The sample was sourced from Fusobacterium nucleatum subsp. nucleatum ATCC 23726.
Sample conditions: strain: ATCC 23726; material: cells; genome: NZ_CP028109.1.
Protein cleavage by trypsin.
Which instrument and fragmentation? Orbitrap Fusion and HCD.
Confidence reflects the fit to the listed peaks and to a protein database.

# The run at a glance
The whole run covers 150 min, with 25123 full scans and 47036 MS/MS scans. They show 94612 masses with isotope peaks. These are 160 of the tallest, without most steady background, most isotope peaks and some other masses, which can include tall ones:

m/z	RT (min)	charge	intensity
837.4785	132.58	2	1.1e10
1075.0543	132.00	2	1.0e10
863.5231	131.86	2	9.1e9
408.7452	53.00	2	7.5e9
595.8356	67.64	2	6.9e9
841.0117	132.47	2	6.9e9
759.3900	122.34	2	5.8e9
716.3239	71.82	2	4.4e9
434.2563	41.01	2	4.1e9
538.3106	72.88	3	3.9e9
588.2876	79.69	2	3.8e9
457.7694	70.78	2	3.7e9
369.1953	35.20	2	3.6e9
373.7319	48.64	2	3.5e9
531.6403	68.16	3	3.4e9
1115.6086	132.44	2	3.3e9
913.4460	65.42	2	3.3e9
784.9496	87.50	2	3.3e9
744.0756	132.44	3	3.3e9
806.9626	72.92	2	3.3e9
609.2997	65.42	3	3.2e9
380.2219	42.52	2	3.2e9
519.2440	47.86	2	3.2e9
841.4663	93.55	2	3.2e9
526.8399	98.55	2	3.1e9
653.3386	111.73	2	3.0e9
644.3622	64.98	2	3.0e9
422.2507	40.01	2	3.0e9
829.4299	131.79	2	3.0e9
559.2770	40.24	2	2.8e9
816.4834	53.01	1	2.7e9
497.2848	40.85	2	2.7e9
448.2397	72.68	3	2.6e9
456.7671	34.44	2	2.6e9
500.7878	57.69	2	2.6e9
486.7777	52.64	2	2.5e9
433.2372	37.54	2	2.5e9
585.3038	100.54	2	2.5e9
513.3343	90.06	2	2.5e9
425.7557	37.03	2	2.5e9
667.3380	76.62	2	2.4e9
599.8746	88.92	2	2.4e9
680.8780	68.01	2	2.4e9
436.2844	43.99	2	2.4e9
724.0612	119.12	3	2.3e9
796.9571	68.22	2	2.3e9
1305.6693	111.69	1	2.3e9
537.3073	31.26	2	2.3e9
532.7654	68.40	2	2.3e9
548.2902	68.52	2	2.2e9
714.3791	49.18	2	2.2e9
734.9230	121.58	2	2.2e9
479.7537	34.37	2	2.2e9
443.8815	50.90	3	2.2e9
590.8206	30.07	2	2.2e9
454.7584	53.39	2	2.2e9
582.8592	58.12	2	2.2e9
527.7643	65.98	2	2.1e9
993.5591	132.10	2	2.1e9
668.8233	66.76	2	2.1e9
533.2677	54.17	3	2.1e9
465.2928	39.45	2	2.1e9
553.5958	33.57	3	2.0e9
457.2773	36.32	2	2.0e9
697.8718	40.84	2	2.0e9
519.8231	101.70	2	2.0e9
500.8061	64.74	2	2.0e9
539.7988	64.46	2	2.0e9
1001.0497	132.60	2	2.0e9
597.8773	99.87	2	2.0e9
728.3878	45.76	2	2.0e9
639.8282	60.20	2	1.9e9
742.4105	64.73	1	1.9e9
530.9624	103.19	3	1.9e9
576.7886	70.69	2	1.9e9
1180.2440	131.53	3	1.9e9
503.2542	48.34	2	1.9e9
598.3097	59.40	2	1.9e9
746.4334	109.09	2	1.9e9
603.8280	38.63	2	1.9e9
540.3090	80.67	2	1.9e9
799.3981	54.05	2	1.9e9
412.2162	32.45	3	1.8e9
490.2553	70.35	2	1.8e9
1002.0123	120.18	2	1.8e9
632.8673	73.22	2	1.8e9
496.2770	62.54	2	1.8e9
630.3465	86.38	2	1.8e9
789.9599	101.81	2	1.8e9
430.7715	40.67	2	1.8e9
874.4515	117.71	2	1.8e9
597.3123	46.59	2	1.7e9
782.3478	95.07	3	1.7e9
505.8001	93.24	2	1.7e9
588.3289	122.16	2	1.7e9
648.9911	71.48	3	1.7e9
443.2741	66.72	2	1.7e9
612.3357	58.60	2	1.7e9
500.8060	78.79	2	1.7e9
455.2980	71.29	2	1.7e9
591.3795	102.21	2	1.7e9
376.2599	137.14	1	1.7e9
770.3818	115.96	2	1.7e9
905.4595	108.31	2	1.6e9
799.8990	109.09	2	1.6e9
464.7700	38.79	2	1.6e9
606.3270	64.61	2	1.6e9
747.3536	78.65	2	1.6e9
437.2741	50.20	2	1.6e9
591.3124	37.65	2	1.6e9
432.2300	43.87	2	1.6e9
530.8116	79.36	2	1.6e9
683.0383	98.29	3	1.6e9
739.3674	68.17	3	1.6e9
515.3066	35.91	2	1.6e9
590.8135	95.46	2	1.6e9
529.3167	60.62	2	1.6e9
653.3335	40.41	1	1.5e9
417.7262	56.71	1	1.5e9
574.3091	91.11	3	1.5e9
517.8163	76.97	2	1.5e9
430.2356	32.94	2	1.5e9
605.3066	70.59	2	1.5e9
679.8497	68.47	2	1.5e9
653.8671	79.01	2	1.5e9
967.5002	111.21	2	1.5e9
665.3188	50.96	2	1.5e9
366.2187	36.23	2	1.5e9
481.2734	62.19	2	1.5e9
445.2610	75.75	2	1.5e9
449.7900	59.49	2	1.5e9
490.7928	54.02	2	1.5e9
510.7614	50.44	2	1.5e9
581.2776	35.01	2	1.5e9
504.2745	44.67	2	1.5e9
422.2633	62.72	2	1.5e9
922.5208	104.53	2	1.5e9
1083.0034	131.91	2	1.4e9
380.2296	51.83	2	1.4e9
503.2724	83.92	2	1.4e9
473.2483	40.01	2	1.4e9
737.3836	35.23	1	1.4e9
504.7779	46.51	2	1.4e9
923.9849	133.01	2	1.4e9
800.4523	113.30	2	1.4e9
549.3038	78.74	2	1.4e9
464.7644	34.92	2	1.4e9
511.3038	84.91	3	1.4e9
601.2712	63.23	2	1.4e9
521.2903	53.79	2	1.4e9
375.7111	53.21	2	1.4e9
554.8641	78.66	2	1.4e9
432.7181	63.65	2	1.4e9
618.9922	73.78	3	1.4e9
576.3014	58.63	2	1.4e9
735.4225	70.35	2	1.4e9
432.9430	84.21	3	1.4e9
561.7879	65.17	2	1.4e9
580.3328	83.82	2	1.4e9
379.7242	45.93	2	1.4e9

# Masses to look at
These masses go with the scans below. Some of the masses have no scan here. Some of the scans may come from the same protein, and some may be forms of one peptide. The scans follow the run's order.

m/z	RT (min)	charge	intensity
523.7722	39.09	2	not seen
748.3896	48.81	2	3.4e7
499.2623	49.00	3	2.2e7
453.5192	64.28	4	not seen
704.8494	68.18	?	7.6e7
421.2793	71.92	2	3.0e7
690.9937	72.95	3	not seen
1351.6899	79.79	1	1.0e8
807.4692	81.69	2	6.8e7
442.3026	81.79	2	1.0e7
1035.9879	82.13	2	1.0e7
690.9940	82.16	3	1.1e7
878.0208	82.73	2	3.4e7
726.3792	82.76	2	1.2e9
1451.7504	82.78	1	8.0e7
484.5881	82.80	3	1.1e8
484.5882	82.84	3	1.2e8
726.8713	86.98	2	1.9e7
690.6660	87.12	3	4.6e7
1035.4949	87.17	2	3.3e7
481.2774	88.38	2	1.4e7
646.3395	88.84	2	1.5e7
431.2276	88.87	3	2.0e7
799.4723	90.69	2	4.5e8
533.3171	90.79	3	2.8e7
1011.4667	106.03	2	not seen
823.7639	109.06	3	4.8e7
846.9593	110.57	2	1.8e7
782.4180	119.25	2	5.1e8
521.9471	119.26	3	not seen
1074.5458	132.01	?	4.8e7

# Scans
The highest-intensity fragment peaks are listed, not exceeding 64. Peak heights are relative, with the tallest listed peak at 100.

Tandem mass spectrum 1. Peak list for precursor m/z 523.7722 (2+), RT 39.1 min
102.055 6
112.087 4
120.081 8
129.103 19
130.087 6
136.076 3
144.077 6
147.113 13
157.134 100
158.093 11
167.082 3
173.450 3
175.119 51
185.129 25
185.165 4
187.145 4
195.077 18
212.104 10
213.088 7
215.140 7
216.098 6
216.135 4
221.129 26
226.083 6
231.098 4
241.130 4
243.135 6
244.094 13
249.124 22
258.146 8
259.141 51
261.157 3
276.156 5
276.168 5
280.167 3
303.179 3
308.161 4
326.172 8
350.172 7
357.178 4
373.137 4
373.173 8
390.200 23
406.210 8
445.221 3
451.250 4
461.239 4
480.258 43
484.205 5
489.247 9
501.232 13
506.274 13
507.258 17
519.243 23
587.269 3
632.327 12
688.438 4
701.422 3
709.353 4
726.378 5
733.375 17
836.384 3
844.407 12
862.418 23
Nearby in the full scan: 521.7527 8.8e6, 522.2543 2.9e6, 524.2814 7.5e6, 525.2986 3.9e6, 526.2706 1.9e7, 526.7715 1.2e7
Matches:
- AIETIENEK 0.99
Protein: tRNA (guanine-N(7)-)-methyltransferase (trmB, D5RF90)
Identified fragments:
a2 157.134
b2 185.129
y3 390.200
y4 519.243
y7 862.418
y1-H2O 129.103
y6 733.375
y1 147.113
y4-H2O 501.232
y5 632.327
y7-H2O 844.407
y2-H2O 258.146
y3-NH3 373.173
y1-NH3 130.087
Imm-E 102.055
y2 276.156
int IEN 357.178
int ENE 373.137

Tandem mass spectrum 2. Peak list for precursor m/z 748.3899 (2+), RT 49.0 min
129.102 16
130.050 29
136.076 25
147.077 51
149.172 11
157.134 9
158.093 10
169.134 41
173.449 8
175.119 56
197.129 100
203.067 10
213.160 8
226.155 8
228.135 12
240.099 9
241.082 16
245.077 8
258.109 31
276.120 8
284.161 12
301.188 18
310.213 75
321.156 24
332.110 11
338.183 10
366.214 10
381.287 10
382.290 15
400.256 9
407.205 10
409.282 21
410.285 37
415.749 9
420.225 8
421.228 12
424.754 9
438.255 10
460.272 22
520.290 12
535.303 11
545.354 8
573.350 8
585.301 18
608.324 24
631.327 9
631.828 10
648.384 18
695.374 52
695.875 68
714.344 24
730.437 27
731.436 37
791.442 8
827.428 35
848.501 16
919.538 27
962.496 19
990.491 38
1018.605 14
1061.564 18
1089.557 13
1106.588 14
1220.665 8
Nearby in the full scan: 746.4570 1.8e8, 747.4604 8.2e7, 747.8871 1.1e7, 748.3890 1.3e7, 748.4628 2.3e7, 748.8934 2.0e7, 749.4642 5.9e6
Matches:
- KPTAHITVAVSDEQ 0.99
Protein: Large ribosomal subunit protein uL22 (rplV, Q8RIG0)
Identified fragments:
y1 147.077
y2-H2O 258.109
y1-NH3 130.050
b9 919.538
b9^2+ 460.272
b6 648.384
y11^2+ 585.301
b8 848.501
b10 1018.605
int PTAHI 520.290
b5 535.303
int SDE 332.110
b7-H2O^2+ 366.214
int PTAH 407.205
b8-H2O^2+ 415.749
b8^2+ 424.754
b12 1220.665
y2 276.120
b2 226.155

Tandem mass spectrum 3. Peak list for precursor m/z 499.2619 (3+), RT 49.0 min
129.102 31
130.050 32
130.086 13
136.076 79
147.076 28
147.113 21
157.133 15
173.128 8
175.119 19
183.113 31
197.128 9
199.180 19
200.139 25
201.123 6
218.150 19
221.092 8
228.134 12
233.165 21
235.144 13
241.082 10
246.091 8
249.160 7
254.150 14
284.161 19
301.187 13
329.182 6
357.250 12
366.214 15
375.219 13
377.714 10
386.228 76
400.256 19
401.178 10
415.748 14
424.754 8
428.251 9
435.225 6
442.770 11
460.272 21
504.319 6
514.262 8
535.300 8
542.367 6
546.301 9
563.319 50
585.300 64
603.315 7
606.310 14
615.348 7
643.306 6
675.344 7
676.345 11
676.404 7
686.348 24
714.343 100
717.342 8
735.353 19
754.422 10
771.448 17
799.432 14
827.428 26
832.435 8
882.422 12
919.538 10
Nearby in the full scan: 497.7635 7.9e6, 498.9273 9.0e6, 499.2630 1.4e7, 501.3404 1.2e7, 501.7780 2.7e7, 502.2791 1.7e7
Same neutral mass as scan 2, in a different charge state and at about the same time. Shared peaks include that scan's b5, b8^2+, b9, b9^2+, y1 and y11^2+.
Matches:
- KPTAHITVAVSDEQ 0.90
Protein: Large ribosomal subunit protein uL22 (rplV, Q8RIG0)
Identified fragments:
y11^2+ 585.300
y1-NH3 130.050
y1 147.076
b9^2+ 460.272
b7-H2O^2+ 366.214
b8-H2O^2+ 415.748
b7^2+ 375.219
b9 919.538
b8^2+ 424.754
b5 535.300

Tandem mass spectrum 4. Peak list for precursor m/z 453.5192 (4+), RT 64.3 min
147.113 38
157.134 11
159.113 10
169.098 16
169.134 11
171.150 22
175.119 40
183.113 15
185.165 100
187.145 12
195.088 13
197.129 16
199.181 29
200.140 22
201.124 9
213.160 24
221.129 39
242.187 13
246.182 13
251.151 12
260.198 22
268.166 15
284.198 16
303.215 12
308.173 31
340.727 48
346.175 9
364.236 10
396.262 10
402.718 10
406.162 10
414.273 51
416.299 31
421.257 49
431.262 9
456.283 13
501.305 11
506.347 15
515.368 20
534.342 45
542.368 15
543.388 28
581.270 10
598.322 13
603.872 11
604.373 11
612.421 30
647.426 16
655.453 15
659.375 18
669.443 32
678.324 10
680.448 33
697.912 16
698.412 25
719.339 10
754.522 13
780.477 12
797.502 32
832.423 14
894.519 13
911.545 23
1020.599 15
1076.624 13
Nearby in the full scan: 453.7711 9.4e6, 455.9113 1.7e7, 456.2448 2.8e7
Matches:
- [+57.0215]-LVVSTIMVNQGPVLKR 0.35
- LVVSTIM[+57.0215]VNQGPVLKR 0.25
Same sequence; the site is what is uncertain.
Protein: Large ribosomal subunit protein uL22 (rplV, Q8RIG0), if the peptide is right
Identified fragments (top candidate):
y1 175.119
y6 669.443
y7 797.502
y3 416.299
y5 612.421
y8 911.545
y3-NH3^2+ 200.140
y4 515.368
a2 242.187
y8-NH3 894.519
b4 456.283
y2 303.215
y7-NH3 780.477

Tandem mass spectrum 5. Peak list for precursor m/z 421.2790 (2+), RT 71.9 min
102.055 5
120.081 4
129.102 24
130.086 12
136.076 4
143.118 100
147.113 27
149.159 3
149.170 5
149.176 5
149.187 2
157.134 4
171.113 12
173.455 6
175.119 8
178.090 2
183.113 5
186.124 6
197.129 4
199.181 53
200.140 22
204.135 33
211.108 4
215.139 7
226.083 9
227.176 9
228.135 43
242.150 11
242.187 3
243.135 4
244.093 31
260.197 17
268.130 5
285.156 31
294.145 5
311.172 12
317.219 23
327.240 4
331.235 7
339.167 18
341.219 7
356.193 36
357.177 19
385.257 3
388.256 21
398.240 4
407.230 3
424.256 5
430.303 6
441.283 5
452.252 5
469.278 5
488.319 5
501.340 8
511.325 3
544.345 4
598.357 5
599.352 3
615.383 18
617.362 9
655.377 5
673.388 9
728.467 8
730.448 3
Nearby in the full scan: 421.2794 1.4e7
Matches:
- IINLGAIK 0.99
Protein: tRNA (guanine-N(7)-)-methyltransferase (trmB, D5RF90)
Identified fragments:
a2 199.181
int NLGA 356.193
int NLG 285.156
y1 147.113
y1-H2O 129.102
y4 388.256
y6 615.383
y2 260.197
y1-NH3 130.086
int LGA 242.150
b2 227.176
y5 501.340
y7 728.467
b3 341.219
y3 331.235
y6-NH3 598.357
int INLG 398.240
y2-H2O 242.187
b5 511.325

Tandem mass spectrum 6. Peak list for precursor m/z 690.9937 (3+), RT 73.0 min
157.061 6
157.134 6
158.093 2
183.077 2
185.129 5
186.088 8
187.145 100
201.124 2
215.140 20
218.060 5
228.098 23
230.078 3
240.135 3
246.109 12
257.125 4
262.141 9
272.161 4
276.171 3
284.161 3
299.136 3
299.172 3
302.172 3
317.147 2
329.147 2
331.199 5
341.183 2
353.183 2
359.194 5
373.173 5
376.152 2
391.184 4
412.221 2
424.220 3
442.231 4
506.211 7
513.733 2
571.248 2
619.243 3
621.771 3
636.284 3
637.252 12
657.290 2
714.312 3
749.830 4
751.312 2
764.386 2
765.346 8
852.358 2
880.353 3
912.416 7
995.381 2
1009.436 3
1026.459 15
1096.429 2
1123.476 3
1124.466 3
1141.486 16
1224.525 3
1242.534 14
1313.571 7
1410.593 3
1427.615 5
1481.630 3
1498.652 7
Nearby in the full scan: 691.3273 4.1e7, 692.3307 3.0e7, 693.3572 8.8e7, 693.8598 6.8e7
Matches:
- TLSSAIANATN[+0.9840]NFKMDEDK 0.99
Protein: Large ribosomal subunit protein uL22 (rplV, Q8RIG0)
Identified fragments:
a2 187.145
int SSA-H2O 228.098
b2 215.140
y9 1141.486
y8 1026.459
y10 1242.534
int SSA 246.109
y5 637.252
y2 262.141
int AN 186.088
y6 765.346
y7 912.416
y4 506.211
y11 1313.571
y13 1498.652
int AI-CO 157.134
y12 1427.615
int AI 185.129
int LSSA 359.194
y3-H2O 373.173
int ANA 257.125
y13^2+ 749.830
int SAI 272.161
y3 391.184
b5-H2O 442.231
y12^2+ 714.312
int IAN 299.172
y10^2+ 621.771
b3 302.172
y9-NH3 1124.466
int FK 276.171
y8-NH3 1009.436
y5-H2O 619.243
y10-H2O 1224.525
b3-H2O 284.161
y9-H2O 1123.476
y12-NH3 1410.593
y13-NH3 1481.630
int N[+0.9840]N 230.078
y11^2+ 657.290
y9^2+ 571.248
int AN-CO 158.093
y8^2+ 513.733
int LS 201.124

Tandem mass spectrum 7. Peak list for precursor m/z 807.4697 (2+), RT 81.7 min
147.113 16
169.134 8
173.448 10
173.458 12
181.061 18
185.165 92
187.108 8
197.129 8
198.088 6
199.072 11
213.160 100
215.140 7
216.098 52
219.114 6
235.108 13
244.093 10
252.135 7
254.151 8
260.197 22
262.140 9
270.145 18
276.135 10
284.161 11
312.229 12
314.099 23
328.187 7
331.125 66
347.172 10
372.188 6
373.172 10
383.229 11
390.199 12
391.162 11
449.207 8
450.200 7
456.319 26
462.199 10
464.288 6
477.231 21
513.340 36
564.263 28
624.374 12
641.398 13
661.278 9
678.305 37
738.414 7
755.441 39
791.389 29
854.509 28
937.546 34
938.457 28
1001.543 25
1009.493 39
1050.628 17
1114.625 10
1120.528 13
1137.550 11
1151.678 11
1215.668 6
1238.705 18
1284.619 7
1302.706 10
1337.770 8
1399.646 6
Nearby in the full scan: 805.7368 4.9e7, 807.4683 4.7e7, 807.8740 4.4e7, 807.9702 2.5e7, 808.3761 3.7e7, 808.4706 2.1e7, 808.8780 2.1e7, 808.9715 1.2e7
Matches:
- LVVSTIM[+15.9949]VNQGPVLK 0.99
Protein: Large ribosomal subunit protein uL22 (rplV, Q8RIG0)
Identified fragments:
b2 213.160
a2 185.165
y7 755.441
y5 513.340
y9-CH4SO 937.546
y8 854.509
y4 456.319
y9 1001.543
y2 260.197
y12-CH4SO 1238.705
y10-CH4SO 1050.628
y1 147.113
y6 641.398
b3 312.229
y6-NH3 624.374
y11-CH4SO 1151.678
y12 1302.706
y10 1114.625
int GPV 254.151
y13-CH4SO 1337.770
int STIM[+15.9949] 449.207
y7-NH3 738.414
y11 1215.668

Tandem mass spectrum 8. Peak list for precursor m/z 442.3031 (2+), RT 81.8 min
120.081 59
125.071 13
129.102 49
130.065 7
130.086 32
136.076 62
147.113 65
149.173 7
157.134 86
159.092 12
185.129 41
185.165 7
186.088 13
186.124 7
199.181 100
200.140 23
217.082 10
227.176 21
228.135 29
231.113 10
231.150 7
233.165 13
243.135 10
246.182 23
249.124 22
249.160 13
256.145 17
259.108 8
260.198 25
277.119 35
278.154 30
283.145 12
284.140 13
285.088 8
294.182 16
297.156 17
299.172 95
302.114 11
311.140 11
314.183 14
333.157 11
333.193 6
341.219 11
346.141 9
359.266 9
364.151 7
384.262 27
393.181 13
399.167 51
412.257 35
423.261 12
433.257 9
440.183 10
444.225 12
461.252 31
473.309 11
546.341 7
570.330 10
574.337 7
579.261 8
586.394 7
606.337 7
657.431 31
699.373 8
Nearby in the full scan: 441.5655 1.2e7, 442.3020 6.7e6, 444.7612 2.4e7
Matches:
- LIALNIVK 0.99
Protein: tRNA (guanine-N(7)-)-methyltransferase (trmB, D5RF90)
Identified fragments:
a2 199.181
int ALN 299.172
y1 147.113
y1-H2O 129.102
int IALN 412.257
y1-NH3 130.086
y6 657.431
y2 246.182
b2 227.176
int LNI 341.219
y4 473.309
y3 359.266
y5 586.394
Another precursor seems to contribute: KGQFLAPWDMK [z=3] - b2 186.124, y2 278.154, b3 314.183, y3 393.181, b4 461.252, b5 574.337, y4 579.261

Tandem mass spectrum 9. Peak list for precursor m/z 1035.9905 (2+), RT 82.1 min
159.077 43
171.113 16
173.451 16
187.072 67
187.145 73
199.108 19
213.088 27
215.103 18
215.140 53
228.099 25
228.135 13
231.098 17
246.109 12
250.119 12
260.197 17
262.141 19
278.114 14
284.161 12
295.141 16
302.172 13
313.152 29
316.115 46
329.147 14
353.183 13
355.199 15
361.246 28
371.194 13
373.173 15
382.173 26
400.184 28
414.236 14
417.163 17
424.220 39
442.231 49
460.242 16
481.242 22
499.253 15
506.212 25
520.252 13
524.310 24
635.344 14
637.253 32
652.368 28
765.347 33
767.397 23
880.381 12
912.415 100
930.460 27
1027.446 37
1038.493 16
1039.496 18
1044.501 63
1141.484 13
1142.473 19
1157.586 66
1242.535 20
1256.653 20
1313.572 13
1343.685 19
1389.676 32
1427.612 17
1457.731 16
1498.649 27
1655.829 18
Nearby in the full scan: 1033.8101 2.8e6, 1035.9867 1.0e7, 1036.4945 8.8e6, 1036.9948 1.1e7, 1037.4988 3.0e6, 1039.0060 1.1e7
The same neutral mass as scan 6, in a different charge state, but 9 min later. A modification may sit on another residue here, which would move the fragments between the two sites. The peaks in common include that scan's y5, y6, y7, y9, y10, y11, y12 and y13.
Matches:
- TLSSAIANATNN[+0.9840]FKMDEDK 0.98
Protein: Large ribosomal subunit protein uL22 (rplV, Q8RIG0)
Identified fragments:
y7 912.415
a2 187.145
b2 215.140
b5-H2O 442.231
y8 1027.446
y6 765.347
y5 637.253
y13 1498.649
int SSA-H2O 228.099
y4 506.212
y10 1242.535
y2 262.141
y12 1427.612
b5 460.242
y3-H2O 373.173
b3 302.172
y9 1141.484
b4-H2O 371.194
y11 1313.572
int SSA 246.109
b3-H2O 284.161

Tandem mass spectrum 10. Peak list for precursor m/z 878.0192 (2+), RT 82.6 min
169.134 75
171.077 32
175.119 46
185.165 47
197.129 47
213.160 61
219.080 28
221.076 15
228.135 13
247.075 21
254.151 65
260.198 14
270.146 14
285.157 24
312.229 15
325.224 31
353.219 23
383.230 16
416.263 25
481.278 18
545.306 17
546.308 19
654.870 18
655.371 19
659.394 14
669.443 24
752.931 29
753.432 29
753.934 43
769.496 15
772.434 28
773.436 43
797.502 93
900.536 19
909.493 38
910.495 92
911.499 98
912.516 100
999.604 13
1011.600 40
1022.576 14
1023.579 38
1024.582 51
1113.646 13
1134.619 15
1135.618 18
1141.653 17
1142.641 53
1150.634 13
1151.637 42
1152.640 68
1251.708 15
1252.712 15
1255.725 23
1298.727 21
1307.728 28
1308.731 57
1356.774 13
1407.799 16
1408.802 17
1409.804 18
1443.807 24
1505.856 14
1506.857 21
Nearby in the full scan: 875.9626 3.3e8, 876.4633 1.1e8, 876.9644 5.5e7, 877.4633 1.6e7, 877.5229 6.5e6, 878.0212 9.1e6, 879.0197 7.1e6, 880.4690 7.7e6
Relative to scan 7, the neutral mass is about 141.10 Da heavier. Recurring here: scan 7's b2 and b3. Shifted by that mass: that scan's y9 to 1142.641 (y10 here), y10 to 1255.725 (y11 here), y11 to 1356.774 (y12 here), y12 to 1443.807 (y13 here).
Matches:
- LVVSTIMVN[+0.9840]QGPVLKR 0.99
Protein: Large ribosomal subunit protein uL22 (rplV, Q8RIG0)
Identified fragments:
y7 797.502
int GPV 254.151
b2 213.160
y10 1142.641
a2 185.165
y1 175.119
y9 1011.600
y6 669.443
y13 1443.807
y11 1255.725
b3 312.229
y12 1356.774

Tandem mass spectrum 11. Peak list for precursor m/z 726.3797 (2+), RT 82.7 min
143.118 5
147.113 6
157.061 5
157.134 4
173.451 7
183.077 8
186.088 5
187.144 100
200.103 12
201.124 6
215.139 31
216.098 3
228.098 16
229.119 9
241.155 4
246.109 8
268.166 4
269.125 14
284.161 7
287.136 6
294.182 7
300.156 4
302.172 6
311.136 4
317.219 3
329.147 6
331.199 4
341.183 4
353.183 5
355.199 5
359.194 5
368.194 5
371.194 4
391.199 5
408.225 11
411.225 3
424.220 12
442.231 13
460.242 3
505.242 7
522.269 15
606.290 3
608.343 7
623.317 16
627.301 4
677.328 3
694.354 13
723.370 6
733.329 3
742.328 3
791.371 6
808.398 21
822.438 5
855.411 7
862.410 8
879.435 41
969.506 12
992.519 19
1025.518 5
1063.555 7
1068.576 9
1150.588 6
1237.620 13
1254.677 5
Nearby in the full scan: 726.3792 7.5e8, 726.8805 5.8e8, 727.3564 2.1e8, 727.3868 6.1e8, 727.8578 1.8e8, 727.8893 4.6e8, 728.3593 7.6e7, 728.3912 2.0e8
Compared with scan 6, this peptide measures about 619.21 Da lighter. The peaks in common include scan 6's b2 and b3. Shifted by that mass: that scan's y9 to 522.269 (y4 here), y10 to 623.317 (y5 here), y11 to 694.354 (y6 here), y12 to 808.398 (y7 here), y13 to 879.435 (y8 here).
Matches:
- TLSSAIANATNNFK 0.99
Protein: Large ribosomal subunit protein uL22 (rplV, Q8RIG0)
Identified fragments:
a2 187.144
y8 879.435
b2 215.139
y7 808.398
y9 992.519
y5 623.317
int SSA-H2O 228.098
y4 522.269
int NAT-H2O 269.125
y12 1237.620
y6 694.354
b5-H2O 442.231
y3 408.225
y8-NH3 862.410
int SSA 246.109
y2 294.182
y4-NH3 505.242
y10 1063.555
b3-H2O 284.161
b3 302.172
int NAT 287.136
y7-NH3 791.371
y1 147.113
y11 1150.588
int LS 201.124
y3-NH3 391.199
int LSSA 359.194
int AN 186.088
b4-H2O 371.194
b5 460.242
int TN 216.098
y5-NH3 606.290
y6-NH3 677.328
Another precursor seems to contribute: LDAEGILDTDYTK [z=2] - b2 229.119, b3 300.156, y3 411.225, y5 627.301, y6 742.328, y7 855.411, y9 1025.518

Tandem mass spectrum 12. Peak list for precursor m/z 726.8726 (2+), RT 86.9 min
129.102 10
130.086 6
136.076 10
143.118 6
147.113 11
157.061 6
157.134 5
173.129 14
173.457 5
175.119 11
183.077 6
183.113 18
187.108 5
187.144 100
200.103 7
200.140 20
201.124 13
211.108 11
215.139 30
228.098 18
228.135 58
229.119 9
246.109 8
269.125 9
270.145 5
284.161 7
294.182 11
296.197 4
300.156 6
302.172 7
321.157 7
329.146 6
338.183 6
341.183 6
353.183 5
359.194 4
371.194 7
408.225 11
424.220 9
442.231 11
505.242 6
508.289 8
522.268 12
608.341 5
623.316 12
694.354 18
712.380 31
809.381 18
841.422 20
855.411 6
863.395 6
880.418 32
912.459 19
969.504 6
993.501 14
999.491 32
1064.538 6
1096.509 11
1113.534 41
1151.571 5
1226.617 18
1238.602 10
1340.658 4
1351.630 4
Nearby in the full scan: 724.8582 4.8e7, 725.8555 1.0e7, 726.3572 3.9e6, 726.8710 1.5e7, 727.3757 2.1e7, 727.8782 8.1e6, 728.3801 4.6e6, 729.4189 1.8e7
Relative to scan 11, this peptide measures about 0.99 Da heavier. Recurring here: scan 11's b2, b3, y1, y2, y3, y4, y5 and y6. Shifted by that mass: scan 11's y7 to 809.381, y8 to 880.418, y9 to 993.501, y10 to 1064.538, y11 to 1151.571.
Matches:
- TLSSAIAN[+0.9840]ATNNFK 0.99
Protein: Large ribosomal subunit protein uL22 (rplV, Q8RIG0)
Identified fragments:
a2 187.144
y8 880.418
b2 215.139
y7 809.381
y6 694.354
int SSA-H2O 228.098
y9 993.501
y4 522.268
y5 623.316
y1 147.113
y3 408.225
b5-H2O 442.231
y2 294.182
y12 1238.602
y1-H2O 129.102
int SSA 246.109
b3 302.172
b4-H2O 371.194
b3-H2O 284.161
y4-NH3 505.242
y1-NH3 130.086
int IAN[+0.9840] 300.156
y8-NH3 863.395
y10 1064.538
y11 1151.571
int LSSA 359.194

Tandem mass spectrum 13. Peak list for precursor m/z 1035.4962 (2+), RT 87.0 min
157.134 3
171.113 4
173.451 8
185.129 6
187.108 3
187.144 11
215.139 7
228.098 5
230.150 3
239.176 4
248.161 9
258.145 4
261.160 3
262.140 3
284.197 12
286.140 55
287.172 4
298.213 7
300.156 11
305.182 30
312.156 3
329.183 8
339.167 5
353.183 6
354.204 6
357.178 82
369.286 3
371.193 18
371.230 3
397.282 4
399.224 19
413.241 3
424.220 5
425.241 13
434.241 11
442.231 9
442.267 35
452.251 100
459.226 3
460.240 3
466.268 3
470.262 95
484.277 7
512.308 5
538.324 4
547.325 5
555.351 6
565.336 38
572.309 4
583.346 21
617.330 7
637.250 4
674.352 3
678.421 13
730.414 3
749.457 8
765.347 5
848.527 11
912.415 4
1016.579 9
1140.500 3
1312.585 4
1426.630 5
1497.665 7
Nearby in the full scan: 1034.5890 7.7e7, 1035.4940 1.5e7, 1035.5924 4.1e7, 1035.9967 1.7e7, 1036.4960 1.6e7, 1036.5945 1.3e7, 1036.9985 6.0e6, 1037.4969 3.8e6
Against scan 6, this peptide measures about 0.98 Da lighter. The peaks in common include scan 6's b2, y2, y5, y6 and y7. Moved by the same mass: scan 6's y9 to 1140.500, y11 to 1312.585, y12 to 1426.630, y13 to 1497.665.
Matches:
- TLSSAIANATNNFKMDEDK 0.90
Protein: Large ribosomal subunit protein uL22 (rplV, Q8RIG0)
Identified fragments:
b4-H2O 371.193
a2 187.144
b5-H2O 442.231
b2 215.139
y13 1497.665
y6 765.347
y12 1426.630
y11 1312.585
y5 637.250
y7 912.415
b5 460.240
y9 1140.500
y2 262.140

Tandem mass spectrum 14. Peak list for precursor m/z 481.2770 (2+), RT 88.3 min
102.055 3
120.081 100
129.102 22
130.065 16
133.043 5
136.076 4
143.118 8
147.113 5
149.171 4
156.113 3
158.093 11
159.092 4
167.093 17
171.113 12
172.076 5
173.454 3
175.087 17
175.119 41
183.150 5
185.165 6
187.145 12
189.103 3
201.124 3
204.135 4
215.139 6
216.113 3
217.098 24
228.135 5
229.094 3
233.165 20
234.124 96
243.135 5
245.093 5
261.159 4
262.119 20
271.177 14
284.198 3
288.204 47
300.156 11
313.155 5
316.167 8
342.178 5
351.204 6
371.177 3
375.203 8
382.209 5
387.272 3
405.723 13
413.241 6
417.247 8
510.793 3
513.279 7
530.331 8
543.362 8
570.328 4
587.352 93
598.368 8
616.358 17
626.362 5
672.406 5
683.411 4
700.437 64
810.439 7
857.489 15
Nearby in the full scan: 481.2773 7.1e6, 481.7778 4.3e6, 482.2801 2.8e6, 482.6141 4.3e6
Matches:
- NFIGLELR 0.99
Protein: tRNA (guanine-N(7)-)-methyltransferase (trmB, D5RF90)
Identified fragments:
Imm-F 120.081
a2 234.124
y5 587.352
y6 700.437
y2 288.204
y1 175.119
int FI-CO 233.165
b2 262.119
y2-NH3 271.177
int IG 171.113
y1-NH3 158.093
int GLE 300.156
b3 375.203
int IG-CO 143.118
y3 417.247
y4 530.331
int LE-CO 215.139
int IGLE 413.241
b2-NH3 245.093
int LE 243.135
y5-NH3 570.328
y6-NH3 683.411
int FI 261.159
Imm-E 102.055
int IGL 284.198

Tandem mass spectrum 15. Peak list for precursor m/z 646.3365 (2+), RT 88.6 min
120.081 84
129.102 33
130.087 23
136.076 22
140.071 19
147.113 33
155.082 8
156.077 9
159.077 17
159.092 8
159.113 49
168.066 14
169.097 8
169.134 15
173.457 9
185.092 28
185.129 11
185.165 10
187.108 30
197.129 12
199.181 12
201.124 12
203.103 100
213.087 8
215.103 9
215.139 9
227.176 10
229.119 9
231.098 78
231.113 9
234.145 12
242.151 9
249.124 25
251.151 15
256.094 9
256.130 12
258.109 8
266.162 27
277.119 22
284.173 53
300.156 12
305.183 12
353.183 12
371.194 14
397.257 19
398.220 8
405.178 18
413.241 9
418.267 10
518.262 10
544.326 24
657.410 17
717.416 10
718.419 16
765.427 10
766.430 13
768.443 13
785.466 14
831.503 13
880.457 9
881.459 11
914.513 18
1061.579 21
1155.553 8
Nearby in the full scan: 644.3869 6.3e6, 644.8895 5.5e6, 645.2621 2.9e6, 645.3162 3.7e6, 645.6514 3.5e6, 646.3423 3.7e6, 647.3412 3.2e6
Matches:
- TEFEQLFLHK 0.99
Protein: tRNA (guanine-N(7)-)-methyltransferase (trmB, D5RF90)
Identified fragments:
a2 203.103
Imm-F 120.081
b2 231.098
y2 284.173
y1-H2O 129.102
y1 147.113
y2-H2O 266.162
int EF-CO 249.124
y4 544.326
y1-NH3 130.087
int EF 277.119
y8 1061.579
y3 397.257
y7 914.513
int FEQ 405.178
y5 657.410
int LH 251.151
y6 785.466
int EQL 371.194
y6-NH3 768.443
int EQL-H2O 353.183
int FEQL 518.262
int QL 242.151
int FLH 398.220
b2-H2O 213.087
int EQ 258.109

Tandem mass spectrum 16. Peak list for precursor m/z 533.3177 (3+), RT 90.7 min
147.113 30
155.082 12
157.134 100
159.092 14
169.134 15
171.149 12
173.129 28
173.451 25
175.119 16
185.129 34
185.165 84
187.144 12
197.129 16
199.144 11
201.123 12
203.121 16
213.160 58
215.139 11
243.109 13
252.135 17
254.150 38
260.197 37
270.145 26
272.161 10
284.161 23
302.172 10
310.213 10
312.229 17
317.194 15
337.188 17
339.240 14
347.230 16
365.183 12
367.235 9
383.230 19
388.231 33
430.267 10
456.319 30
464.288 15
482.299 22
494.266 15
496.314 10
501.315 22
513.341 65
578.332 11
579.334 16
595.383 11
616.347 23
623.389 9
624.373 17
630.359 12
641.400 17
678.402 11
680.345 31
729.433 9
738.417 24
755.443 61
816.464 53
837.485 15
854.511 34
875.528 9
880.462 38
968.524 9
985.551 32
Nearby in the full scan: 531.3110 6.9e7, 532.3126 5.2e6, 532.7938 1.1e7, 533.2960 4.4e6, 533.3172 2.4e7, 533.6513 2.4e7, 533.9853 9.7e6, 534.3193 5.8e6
Relative to scan 7, the neutral mass is about 15.99 Da lighter. Shared peaks include scan 7's b3, y1, y2, y4, y5, y6, y7 and y8. Shifted by that mass: scan 7's y9 to 985.551.
Matches:
- LVVSTIMVNQGPVLK 0.99
Protein: Large ribosomal subunit protein uL22 (rplV, Q8RIG0)
Identified fragments:
a2 185.165
y5 513.341
y7 755.443
b2 213.160
int GPV 254.150
y2 260.197
y8 854.511
y9 985.551
y1 147.113
y4 456.319
y7-NH3 738.417
int STI-H2O 284.161
b5-H2O 482.299
b3 312.229
y6-NH3 624.373
y6 641.400
y8-NH3 837.485
b6-H2O 595.383
int STI 302.172
int PVL 310.213
y5-NH3 496.314
y9-NH3 968.524
int GPVL 367.235

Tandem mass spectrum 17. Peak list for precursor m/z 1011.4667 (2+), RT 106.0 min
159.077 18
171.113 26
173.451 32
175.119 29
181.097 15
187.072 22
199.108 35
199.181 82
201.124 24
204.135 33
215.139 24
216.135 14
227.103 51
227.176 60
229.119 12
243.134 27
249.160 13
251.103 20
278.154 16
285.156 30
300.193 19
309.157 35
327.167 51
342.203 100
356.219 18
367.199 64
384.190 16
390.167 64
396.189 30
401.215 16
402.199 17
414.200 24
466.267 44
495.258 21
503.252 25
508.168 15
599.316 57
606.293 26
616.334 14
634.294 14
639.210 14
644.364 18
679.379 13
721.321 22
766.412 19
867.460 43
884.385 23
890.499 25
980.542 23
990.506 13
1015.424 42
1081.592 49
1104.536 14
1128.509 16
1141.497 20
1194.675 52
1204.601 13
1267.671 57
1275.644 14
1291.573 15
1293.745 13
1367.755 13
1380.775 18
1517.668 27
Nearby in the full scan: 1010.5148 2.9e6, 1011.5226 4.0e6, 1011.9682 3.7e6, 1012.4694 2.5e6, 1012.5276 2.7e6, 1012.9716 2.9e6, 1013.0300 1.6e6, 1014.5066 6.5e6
Matches:
- LLDYPEYIMYDNDVMK 0.99
Protein: tRNA (guanine-N(7)-)-methyltransferase (trmB, D5RF90)
Identified fragments:
b3 342.203
a2 199.181
int YPE 390.167
b2 227.176
y8 1015.424
y12 1517.668
y5 606.293
int PEYI 503.252
y7 884.385
y6 721.321
y9 1128.509
y2 278.154
y10 1291.573
int YDND 508.168
int PEYIM 634.294
Another precursor seems to contribute: DAEPTQSVLTITSNVVYGK [z=2] - b2 187.072, y2 204.135, y3 367.199, y4 466.267, y6 679.379, y7 766.412, y8 867.460, y9 980.542, y10 1081.592, y11 1194.675, y12 1293.745, y13 1380.775

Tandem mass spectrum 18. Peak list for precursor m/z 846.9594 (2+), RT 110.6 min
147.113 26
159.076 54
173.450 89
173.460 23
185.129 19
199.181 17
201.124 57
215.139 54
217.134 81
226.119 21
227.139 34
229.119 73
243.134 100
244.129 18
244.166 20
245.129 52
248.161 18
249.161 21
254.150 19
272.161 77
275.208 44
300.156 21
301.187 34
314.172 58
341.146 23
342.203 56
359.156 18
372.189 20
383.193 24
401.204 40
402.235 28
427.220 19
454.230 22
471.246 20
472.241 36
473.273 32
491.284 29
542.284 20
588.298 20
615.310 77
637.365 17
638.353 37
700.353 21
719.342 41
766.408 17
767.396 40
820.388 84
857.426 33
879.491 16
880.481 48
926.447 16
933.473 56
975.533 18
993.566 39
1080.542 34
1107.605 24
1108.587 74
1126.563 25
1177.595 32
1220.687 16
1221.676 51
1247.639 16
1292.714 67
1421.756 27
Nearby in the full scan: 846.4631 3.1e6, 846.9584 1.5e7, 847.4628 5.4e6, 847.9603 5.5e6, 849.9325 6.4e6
Matches:
- SALEALDILEFTN[+0.9840]KK 0.98
Protein: Large ribosomal subunit protein uL22 (rplV, Q8RIG0)
Identified fragments:
b3 272.161
y9 1108.587
y11 1292.714
int ALE 314.172
int LDI 342.203
b2 159.076
y10 1221.676
y7 880.481
y2 275.208
b4 401.204
y6 767.396
y8 993.566
y5 638.353
b5 472.241
y4-H2O 473.273
y4 491.284
y12 1421.756
y1 147.113
b4-H2O 383.193
b5-H2O 454.230
int ALD 300.156
b7 700.353
int DILE 471.246
a3 244.166
b3-H2O 254.150

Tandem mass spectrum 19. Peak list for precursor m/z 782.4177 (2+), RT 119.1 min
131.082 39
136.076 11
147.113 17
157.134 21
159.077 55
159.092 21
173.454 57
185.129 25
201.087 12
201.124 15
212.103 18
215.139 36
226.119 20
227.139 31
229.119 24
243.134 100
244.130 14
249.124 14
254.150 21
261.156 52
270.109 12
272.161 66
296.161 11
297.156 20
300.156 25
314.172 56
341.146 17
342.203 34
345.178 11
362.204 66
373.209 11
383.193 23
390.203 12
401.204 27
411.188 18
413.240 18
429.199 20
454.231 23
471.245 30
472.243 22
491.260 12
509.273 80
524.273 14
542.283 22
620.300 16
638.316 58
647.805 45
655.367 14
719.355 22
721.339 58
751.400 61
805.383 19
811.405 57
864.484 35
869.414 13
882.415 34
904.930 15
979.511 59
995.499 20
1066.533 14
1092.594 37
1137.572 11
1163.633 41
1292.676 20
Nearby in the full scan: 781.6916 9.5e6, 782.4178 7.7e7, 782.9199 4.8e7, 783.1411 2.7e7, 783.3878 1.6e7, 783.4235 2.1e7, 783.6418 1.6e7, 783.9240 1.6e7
Against scan 18, this peptide measures about 129.08 Da lighter. The peaks in common include that scan's b2, b3, b4, b5 and y1. Moved by the same mass: that scan's y4 to 362.204 (y3 here), y5 to 509.273 (y4 here), y6 to 638.316 (y5 here), y7 to 751.400 (y6 here), y8 to 864.484 (y7 here).
Matches:
- SALEALDILEFTNK 0.99
Protein: Large ribosomal subunit protein uL22 (rplV, Q8RIG0)
Identified fragments:
int LE 243.134
y4 509.273
b3 272.161
y3 362.204
y6 751.400
y8 979.511
y5 638.316
int ALE 314.172
b2 159.077
y2 261.156
y10 1163.633
a2 131.082
y9 1092.594
int LE-CO 215.139
y7 864.484
int LDI 342.203
int DILE 471.245
b4 401.204
int AL 185.129
int ALD 300.156
int LD 229.119
b4-H2O 383.193
b5-H2O 454.231
b5 472.243
int AL-CO 157.134
b3-H2O 254.150
int EALD 429.199
y11 1292.676
int ALDI 413.240
y1 147.113
y5-H2O 620.300
int LD-CO 201.124
y2-NH3 244.130
int FT 249.124
y4-H2O 491.260
int LEF 390.203
int EA 201.087
a4 373.209
int ALE-H2O 296.161
y3-NH3 345.178
Another precursor seems to contribute: RFC[+57.0215]PHIPQEEFPAQALAAAIYVEC[+57.0215]GVR [z=4] - y6 719.355, b6 811.405, y7 882.415, y8 995.499, y9 1066.533, y10 1137.572

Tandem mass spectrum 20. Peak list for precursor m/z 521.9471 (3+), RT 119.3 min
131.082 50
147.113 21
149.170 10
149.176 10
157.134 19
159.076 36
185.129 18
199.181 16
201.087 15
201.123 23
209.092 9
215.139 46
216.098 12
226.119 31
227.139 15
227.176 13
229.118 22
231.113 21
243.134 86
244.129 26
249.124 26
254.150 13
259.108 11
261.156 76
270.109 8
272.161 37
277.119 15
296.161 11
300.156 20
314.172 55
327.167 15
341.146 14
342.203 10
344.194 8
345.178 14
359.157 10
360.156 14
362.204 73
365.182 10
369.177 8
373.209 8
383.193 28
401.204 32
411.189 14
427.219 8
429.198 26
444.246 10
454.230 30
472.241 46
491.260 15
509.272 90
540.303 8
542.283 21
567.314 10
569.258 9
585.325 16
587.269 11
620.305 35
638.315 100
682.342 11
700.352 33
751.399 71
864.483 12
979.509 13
The same neutral mass as scan 19, at another charge and at about the same time. The peaks in common include that scan's y1, y2, y3, y4, y5, y6, y7 and y8.
Matches:
- SALEALDILEFTNK 0.99
Protein: Large ribosomal subunit protein uL22 (rplV, Q8RIG0)
Identified fragments:
y5 638.315
y4 509.272
int LE 243.134
y2 261.156
y3 362.204
y6 751.399
int ALE 314.172
y2^2+ 131.082
int LE-CO 215.139
b5 472.241
b3 272.161
b2 159.076
y5-H2O 620.305
b7 700.352
b4 401.204
b5-H2O 454.230
b4-H2O 383.193
int EALD 429.198
int FT 249.124
y2-NH3 244.129
int LD-CO 201.123
int LD 229.118
int FT-H2O 231.113
y1 147.113
int ALD 300.156
int AL-CO 157.134
int AL 185.129
b6 585.325
int IL-CO 199.181
int EA 201.087
int EF 277.119
y4-H2O 491.260
y3-NH3 345.178
b3-H2O 254.150
int IL 227.176
y8 979.509
int TN 216.098
y7 864.483
int EF-H2O 259.108
b7-H2O 682.342
int ALE-H2O 296.161
int LDI 342.203
a5 444.246
b6-H2O 567.314
a4 373.209
y3-H2O 344.194

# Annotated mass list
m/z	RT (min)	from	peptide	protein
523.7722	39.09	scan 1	AIETIENEK	trmB
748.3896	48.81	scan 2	KPTAHITVAVSDEQ	rplV
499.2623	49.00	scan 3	KPTAHITVAVSDEQ	rplV
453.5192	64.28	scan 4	[+57.0215]-LVVSTIMVNQGPVLKR (only a guess)	rplV, if the peptide is right
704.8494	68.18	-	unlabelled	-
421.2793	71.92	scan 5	IINLGAIK	trmB
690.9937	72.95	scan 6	TLSSAIANATN[+0.9840]NFKMDEDK	rplV
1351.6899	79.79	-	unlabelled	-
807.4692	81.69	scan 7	LVVSTIM[+15.9949]VNQGPVLK	rplV
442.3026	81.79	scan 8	LIALNIVK	trmB
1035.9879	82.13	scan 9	TLSSAIANATNN[+0.9840]FKMDEDK	rplV
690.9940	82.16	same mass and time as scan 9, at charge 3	TLSSAIANATNN[+0.9840]FKMDEDK	rplV
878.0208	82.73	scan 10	LVVSTIMVN[+0.9840]QGPVLKR	rplV
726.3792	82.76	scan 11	TLSSAIANATNNFK	rplV
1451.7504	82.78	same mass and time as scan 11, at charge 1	TLSSAIANATNNFK	rplV
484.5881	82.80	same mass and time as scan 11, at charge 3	TLSSAIANATNNFK	rplV
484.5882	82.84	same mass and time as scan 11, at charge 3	TLSSAIANATNNFK	rplV
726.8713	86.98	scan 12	TLSSAIAN[+0.9840]ATNNFK	rplV
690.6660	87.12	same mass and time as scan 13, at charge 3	TLSSAIANATNNFKMDEDK	rplV
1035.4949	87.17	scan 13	TLSSAIANATNNFKMDEDK	rplV
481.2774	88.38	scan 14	NFIGLELR	trmB
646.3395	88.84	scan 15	TEFEQLFLHK	trmB
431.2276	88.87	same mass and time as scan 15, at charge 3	TEFEQLFLHK	trmB
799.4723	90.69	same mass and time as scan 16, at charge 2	LVVSTIMVNQGPVLK	rplV
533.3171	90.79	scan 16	LVVSTIMVNQGPVLK	rplV
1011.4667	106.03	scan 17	LLDYPEYIMYDNDVMK	trmB
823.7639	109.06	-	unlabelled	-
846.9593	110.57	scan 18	SALEALDILEFTN[+0.9840]KK	rplV
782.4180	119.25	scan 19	SALEALDILEFTNK	rplV
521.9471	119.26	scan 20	SALEALDILEFTNK	rplV
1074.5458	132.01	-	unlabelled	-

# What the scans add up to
- Scans 1, 5, 8, 14, 15 and 17: 6 peptides of tRNA (guanine-N(7)-)-methyltransferase (trmB, D5RF90). These scans cover residues 183-190, 371-379, 394-401, 436-451, 490-497 and 617-626 of its 640 residues.
- Scans 2, 3, 6, 7, 9, 10, 11, 12, 13, 16, 18, 19 and 20: 7 peptides of Large ribosomal subunit protein uL22 (rplV, Q8RIG0). These scans cover residues 28-42, 50-84 and 98-111 of its 111 residues. Scan 4 may belong here too.